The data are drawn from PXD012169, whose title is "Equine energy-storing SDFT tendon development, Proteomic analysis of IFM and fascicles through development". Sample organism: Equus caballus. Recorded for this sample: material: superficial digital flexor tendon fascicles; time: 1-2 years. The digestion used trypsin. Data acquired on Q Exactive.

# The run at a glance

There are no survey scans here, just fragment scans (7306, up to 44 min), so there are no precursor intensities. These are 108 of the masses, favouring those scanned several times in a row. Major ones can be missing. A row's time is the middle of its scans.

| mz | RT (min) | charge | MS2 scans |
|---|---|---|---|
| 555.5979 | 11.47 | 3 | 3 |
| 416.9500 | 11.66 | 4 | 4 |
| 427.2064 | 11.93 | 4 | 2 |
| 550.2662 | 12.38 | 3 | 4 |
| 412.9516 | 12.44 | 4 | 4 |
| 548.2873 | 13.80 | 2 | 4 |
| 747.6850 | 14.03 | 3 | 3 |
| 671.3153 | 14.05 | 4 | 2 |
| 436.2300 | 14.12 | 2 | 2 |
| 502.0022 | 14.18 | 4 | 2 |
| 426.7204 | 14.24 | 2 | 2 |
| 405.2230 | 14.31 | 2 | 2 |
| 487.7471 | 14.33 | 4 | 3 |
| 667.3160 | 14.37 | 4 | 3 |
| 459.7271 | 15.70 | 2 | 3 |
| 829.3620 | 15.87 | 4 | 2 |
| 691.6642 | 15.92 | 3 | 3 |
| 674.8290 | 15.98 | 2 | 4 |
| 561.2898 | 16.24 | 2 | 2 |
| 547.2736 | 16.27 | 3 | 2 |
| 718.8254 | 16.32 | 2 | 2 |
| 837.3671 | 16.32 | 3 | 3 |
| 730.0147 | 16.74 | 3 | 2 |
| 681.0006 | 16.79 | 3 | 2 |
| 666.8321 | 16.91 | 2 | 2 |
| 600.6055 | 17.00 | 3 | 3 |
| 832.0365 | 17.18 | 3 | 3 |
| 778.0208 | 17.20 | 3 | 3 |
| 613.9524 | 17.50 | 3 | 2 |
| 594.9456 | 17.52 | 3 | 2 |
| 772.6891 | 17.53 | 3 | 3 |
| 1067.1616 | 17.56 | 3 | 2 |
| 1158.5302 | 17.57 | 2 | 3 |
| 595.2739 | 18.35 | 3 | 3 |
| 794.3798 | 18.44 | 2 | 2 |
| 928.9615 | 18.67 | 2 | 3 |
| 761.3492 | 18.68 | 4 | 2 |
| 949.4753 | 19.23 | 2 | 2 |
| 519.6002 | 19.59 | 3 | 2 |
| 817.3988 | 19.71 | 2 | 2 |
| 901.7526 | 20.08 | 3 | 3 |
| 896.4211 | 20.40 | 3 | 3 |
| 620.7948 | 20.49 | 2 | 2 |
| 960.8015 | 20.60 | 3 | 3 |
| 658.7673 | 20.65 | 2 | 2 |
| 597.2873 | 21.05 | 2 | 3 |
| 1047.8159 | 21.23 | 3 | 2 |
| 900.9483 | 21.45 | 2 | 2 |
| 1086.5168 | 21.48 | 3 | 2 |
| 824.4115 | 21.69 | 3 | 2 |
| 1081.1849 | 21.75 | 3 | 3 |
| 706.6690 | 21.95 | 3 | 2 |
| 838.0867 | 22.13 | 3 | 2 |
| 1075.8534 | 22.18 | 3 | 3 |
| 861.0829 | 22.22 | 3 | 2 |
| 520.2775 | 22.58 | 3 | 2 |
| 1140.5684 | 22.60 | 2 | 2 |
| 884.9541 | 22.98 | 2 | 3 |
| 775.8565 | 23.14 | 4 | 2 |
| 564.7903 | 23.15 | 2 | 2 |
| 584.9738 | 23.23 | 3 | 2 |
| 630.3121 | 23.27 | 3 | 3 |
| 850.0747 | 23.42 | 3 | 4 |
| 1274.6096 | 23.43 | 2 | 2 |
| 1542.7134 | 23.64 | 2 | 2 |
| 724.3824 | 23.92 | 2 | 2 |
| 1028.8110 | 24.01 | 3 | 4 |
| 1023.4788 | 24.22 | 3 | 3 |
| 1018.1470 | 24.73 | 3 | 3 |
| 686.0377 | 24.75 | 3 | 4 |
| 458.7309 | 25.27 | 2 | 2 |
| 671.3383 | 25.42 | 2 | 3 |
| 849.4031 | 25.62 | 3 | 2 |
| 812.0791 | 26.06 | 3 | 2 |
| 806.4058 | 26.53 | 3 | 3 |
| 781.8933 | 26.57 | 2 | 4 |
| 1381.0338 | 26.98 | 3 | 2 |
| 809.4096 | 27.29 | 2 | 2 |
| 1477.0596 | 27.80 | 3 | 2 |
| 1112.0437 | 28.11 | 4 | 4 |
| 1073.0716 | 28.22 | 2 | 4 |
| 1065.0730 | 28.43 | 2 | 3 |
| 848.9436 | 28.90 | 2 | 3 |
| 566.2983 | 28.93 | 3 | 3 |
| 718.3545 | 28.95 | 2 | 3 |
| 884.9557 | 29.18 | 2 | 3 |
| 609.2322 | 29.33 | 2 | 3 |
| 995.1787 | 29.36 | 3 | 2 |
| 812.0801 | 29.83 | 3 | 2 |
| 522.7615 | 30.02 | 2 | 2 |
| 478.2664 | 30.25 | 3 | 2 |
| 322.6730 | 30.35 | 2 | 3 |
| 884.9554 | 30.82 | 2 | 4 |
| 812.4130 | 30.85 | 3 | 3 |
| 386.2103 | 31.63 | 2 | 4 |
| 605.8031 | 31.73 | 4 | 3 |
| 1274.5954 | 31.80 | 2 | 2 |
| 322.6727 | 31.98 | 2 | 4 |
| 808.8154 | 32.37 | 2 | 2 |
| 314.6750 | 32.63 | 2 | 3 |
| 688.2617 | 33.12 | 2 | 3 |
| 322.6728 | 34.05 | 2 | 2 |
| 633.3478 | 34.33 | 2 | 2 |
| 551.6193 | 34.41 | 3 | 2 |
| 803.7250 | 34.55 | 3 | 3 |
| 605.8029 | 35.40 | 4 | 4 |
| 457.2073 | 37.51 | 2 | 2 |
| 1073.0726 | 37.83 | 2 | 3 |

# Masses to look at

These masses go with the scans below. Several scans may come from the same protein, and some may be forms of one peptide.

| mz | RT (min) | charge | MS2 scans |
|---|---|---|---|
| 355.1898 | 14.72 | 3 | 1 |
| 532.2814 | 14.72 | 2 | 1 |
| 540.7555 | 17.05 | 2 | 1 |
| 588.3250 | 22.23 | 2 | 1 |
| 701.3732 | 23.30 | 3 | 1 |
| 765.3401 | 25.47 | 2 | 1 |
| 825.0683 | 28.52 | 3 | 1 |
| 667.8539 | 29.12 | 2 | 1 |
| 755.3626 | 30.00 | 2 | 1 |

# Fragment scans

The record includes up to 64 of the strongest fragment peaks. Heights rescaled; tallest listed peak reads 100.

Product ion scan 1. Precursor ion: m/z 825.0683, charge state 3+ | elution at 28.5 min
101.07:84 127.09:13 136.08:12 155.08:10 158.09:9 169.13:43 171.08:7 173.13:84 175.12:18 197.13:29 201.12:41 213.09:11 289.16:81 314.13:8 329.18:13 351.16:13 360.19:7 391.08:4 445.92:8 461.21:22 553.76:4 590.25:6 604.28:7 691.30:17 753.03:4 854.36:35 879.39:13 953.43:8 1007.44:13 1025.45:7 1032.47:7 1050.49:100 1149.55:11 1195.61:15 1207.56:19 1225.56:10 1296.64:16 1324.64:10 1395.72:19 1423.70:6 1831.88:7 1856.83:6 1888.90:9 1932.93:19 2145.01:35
Labelled peaks: no assignments
Top candidate: unassigned

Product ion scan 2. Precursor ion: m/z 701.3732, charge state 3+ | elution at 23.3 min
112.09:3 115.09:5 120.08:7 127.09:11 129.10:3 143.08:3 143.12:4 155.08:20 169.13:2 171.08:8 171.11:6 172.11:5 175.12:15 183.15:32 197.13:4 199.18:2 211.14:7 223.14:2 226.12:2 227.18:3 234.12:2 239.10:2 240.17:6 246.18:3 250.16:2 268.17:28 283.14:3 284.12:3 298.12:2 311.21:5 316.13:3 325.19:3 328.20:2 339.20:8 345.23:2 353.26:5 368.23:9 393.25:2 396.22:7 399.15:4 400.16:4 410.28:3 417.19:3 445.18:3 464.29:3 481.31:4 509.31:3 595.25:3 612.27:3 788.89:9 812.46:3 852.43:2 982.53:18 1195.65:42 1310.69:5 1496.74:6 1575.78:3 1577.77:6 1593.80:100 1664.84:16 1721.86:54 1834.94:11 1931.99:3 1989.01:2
Labelled peaks: 175.12 y1+, 345.23 y3+, 812.46 y8+, 982.53 y10+, 1195.65 y12+, 1310.69 y13+, 1496.74 y15+, 1593.80 y16+, 1664.84 y17+, 1721.86 y18+, 1834.94 y19+, 1931.99 y20+, 1989.01 y21+, 171.11 b2+, 268.17 b3+, 509.31 b6+, 328.20 y3-NH3+, 1575.78 y16-H2O+, 788.89 y16-NH3++, 852.43 y18-H2O++, 250.16 b3-H2O+, 143.12 a2+, 240.17 a3+, 481.31 a6+, 127.09 int(GP-CO), 143.08 int(P(+15.99)G-CO), 155.08 int(GP), 171.08 int(P(+15.99)G), 183.15 int(PL-CO), 211.14 int(PL), 226.12 int(GAP), 283.14 int(GAPG), 284.12 int(PGE), 325.19 int(GPLG), 339.20 int(PLGA), 399.15 int(PGED), 612.27 int(PGEDGR), 112.09 immonium R-NH3
Top candidate: LGPLGAPGEDGRP(+15.99)GPP(+15.99)GSIGIR
Assignment confidence: 70%
Close rivals: none

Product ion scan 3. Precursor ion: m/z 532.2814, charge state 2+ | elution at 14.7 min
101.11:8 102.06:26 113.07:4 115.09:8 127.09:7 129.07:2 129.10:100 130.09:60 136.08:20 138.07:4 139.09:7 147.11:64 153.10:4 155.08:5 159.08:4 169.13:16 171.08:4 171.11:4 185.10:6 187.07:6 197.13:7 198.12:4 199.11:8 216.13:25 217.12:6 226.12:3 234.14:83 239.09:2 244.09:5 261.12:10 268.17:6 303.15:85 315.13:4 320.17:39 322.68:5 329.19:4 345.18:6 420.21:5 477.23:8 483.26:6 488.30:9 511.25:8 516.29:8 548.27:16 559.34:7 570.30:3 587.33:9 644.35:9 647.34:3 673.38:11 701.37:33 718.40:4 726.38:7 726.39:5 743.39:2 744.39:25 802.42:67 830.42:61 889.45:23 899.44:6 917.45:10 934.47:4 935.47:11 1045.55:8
Labelled peaks: 147.11 y1+, 234.14 y2+, 420.21 y4+, 477.23 y5+, 548.27 y6+, 647.34 y7+, 744.39 y8+, 320.17 b2+, 516.29 b4+, 587.33 b5+, 644.35 b6+, 322.68 b6++, 701.37 b7+, 830.42 b8+, 917.45 b9+, 129.10 y1-H2O+, 130.09 y1-NH3+, 216.13 y2-H2O+, 217.12 y2-NH3+, 345.18 y3-H2O+, 726.38 y8-H2O+, 303.15 b2-NH3+, 899.44 b9-H2O+, 488.30 a4+, 559.34 a5+, 673.38 a7+, 802.42 a8+, 889.45 a9+, 129.07 int(AG), 159.08 int(GE-CO), 169.13 int(PV-CO), 171.11 int(VA), 187.07 int(GE), 197.13 int(PV), 244.09 int(GGE), 268.17 int(PVA), 315.13 int(AGGE), 511.25 int(PVAGGE), 101.11 immonium K, 102.06 immonium E, 136.08 immonium Y
Top candidate: YRPVAGGESK
Assignment confidence: 99%
Close rivals: none

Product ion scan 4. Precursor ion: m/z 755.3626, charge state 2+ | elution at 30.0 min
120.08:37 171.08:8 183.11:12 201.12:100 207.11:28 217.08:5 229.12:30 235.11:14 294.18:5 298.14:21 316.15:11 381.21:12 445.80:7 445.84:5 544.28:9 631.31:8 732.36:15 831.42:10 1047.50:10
Labelled peaks: 294.18 y2+, 381.21 y3+, 544.28 y4+, 631.31 y5+, 732.36 y6+, 831.42 y7+, 1047.50 y9+, 229.12 b2+, 316.15 b3+, 298.14 b3-H2O+, 201.12 a2+, 207.11 int(SF-CO), 217.08 int(SE), 235.11 int(SF), 120.08 immonium F
Top candidate: DLSFSEVTSYSFK
Assignment confidence: 99%
Close rivals: none

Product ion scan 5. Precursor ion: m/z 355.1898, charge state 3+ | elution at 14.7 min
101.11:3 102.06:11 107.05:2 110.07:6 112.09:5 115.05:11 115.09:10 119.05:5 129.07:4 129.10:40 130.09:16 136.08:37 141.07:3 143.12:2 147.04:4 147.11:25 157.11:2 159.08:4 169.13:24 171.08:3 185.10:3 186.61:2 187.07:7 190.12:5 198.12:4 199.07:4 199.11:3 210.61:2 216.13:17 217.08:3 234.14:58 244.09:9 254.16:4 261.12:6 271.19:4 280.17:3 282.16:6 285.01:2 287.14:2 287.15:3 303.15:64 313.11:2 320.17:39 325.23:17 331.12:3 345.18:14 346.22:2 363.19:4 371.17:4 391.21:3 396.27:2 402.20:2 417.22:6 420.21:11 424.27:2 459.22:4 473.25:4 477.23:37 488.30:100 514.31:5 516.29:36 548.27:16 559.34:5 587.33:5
Same neutral mass as scan 3, at another charge and at about the same time. The peaks in common include that scan's b2+, b4+, b5+, y1+, y2+, y4+, y5+ and y6+.
Labelled peaks: 147.11 y1+, 234.14 y2+, 363.19 y3+, 420.21 y4+, 210.61 y4++, 477.23 y5+, 548.27 y6+, 320.17 b2+, 417.22 b3+, 516.29 b4+, 587.33 b5+, 129.10 y1-H2O+, 130.09 y1-NH3+, 216.13 y2-H2O+, 345.18 y3-H2O+, 402.20 y4-H2O+, 303.15 b2-NH3+, 488.30 a4+, 559.34 a5+, 115.05 int(GG), 129.07 int(AG), 159.08 int(GE-CO), 187.07 int(GE), 199.07 int(ES-H2O), 217.08 int(ES), 244.09 int(GGE), 254.16 int(RP), 331.12 int(GGES), 424.27 int(RPVA), 101.11 immonium K, 102.06 immonium E, 112.09 immonium R-NH3, 136.08 immonium Y
Top candidate: YRPVAGGESK
Assignment confidence: 99%
Close rivals: none

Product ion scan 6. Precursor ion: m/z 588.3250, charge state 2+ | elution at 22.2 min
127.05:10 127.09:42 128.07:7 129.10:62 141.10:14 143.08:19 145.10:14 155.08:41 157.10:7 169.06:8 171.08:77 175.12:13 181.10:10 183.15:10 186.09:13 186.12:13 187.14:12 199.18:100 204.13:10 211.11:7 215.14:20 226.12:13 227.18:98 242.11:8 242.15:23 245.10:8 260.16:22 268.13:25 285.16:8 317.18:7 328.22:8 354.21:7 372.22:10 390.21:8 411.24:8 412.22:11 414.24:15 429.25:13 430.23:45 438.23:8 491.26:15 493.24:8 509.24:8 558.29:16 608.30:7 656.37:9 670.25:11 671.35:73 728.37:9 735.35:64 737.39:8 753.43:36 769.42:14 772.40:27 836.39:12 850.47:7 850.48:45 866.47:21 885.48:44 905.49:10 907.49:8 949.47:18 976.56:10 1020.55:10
Labelled peaks: 175.12 y1+, 390.21 y4+, 491.26 y5+, 735.35 y7+, 836.39 y8+, 949.47 y9+, 227.18 b2+, 671.35 y7-CH4SO+, 772.40 y8-CH4SO+, 885.48 y9-CH4SO+, 199.18 a2+, 328.22 int(LLT)
Top candidate: ILLTPM(+15.99)TAGSR
Assignment confidence: 98%
Close rivals: none

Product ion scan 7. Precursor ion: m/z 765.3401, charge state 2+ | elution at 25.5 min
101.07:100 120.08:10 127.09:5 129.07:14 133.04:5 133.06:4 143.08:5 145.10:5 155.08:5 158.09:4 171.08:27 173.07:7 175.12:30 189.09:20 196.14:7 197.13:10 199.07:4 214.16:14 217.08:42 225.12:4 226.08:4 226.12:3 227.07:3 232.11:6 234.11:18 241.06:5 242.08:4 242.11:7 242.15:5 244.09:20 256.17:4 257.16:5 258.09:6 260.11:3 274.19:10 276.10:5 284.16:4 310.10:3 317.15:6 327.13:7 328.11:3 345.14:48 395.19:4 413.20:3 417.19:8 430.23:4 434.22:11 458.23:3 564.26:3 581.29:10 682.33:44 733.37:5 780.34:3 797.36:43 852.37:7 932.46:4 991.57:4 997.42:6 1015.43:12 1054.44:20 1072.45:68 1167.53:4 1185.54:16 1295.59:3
Labelled peaks: 175.12 y1+, 274.19 y2+, 434.22 y3+, 581.29 y4+, 682.33 y5+, 797.36 y6+, 1015.43 y7+, 1072.45 y8+, 1185.54 y9+, 217.08 b2+, 345.14 b3+, 458.23 b4+, 158.09 y1-NH3+, 257.16 y2-NH3+, 417.19 y3-NH3+, 564.26 y4-NH3+, 780.34 y6-NH3+, 997.42 y7-H2O+, 1054.44 y8-H2O+, 1167.53 y9-H2O+, 1295.59 y10-H2O+, 199.07 b2-H2O+, 327.13 b3-H2O+, 328.11 b3-NH3+, 189.09 a2+, 317.15 a3+, 430.23 a4+, 214.16 int(QI-CO), 232.11 int(C(+57.02)V-CO), 242.15 int(QI), 244.09 int(DQ), 260.11 int(C(+57.02)V), 276.10 int(GW(+31.99)), 101.07 immonium Q, 120.08 immonium F, 133.04 immonium C(cam)
Top candidate: TDQIGW(+31.99)DTFC(+57.02)VR
Assignment confidence: 90%
Close rivals: none

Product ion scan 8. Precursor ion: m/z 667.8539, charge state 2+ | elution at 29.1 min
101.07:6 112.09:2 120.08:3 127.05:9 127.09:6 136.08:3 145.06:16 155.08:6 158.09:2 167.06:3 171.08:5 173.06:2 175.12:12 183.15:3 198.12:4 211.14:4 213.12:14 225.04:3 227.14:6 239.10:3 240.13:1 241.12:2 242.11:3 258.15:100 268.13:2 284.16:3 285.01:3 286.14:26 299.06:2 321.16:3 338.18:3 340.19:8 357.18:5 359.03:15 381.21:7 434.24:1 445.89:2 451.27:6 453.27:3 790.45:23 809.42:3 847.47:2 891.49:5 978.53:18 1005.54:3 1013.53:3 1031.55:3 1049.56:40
Labelled peaks: 175.12 y1+, 338.18 y2+, 451.27 y3+, 790.45 y6+, 891.49 y7+, 978.53 y8+, 1049.56 y9+, 173.06 b1+, 286.14 b2+, 357.18 b3+, 158.09 y1-NH3+, 321.16 y2-NH3+, 434.24 y3-NH3+, 1031.55 y9-H2O+, 268.13 b2-H2O+, 145.06 a1+, 258.15 a2+, 183.15 int(PL-CO), 211.14 int(PL), 340.19 int(PLE), 453.27 int(PLEL), 112.09 immonium R-NH3, 136.08 immonium Y
Top candidate: (+57.02)-DIASTPLELYR
Assignment confidence: 85%
Close rivals: none

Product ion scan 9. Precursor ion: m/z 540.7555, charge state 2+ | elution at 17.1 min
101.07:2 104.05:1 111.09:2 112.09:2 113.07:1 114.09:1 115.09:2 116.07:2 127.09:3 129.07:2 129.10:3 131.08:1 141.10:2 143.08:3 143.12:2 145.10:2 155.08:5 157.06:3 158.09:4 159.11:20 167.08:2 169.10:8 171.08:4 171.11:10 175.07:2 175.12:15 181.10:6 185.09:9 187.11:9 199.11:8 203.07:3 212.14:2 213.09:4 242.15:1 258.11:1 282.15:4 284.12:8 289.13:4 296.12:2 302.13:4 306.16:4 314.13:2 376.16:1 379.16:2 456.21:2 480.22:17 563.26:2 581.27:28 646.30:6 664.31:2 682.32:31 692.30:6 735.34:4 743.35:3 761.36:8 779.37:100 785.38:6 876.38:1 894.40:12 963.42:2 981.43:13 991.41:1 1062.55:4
Labelled peaks: 175.12 y1+, 306.16 y2+, 480.22 y4+, 581.27 y5+, 682.32 y6+, 779.37 y7+, 894.40 y8+, 981.43 y9+, 187.11 b2+, 302.13 b3+, 158.09 y1-NH3+, 289.13 y2-NH3+, 376.16 y3-NH3+, 563.26 y5-H2O+, 664.31 y6-H2O+, 761.36 y7-H2O+, 876.38 y8-H2O+, 963.42 y9-H2O+, 169.10 b2-H2O+, 284.12 b3-H2O+, 159.11 a2+, 157.06 int(SS-H2O), 171.11 int(PT-CO), 175.07 int(SS), 181.10 int(PT-H2O), 185.09 int(DP-CO), 199.11 int(PT), 203.07 int(SD), 213.09 int(DP), 296.12 int(DPT-H2O), 314.13 int(DPT), 104.05 immonium M, 112.09 immonium R-NH3
Top candidate: VSDPTTSSMR
Assignment confidence: 99%
Close rivals: none

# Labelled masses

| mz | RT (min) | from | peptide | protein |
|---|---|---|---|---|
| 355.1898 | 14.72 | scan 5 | YRPVAGGESK | COL12A1 |
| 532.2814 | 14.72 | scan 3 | YRPVAGGESK | COL12A1 |
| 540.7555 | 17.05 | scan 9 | VSDPTTSSMR | COL12A1 |
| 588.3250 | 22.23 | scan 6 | ILLTPM(+15.99)TAGSR | COL12A1 |
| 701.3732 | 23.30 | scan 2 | LGPLGAPGEDGRP(+15.99)GPP(+15.99)GSIGIR (uncertain) | COL5A2, if the peptide is right |
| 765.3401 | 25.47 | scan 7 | TDQIGW(+31.99)DTFC(+57.02)VR | COL12A1 |
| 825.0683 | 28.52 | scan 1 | unassigned | - |
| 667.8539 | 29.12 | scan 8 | (+57.02)-DIASTPLELYR | COL6A2 |
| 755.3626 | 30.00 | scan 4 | DLSFSEVTSYSFK | COL12A1 |

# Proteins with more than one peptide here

- Scans 3, 4, 5, 6, 7 and 9: 5 peptides of Collagen alpha-1(XII) chain (COL12A1, A0A3Q2HPX3). These scans cover residues 366-376, 637-649, 757-766, 822-831 and 2214-2225 of its 3120 residues.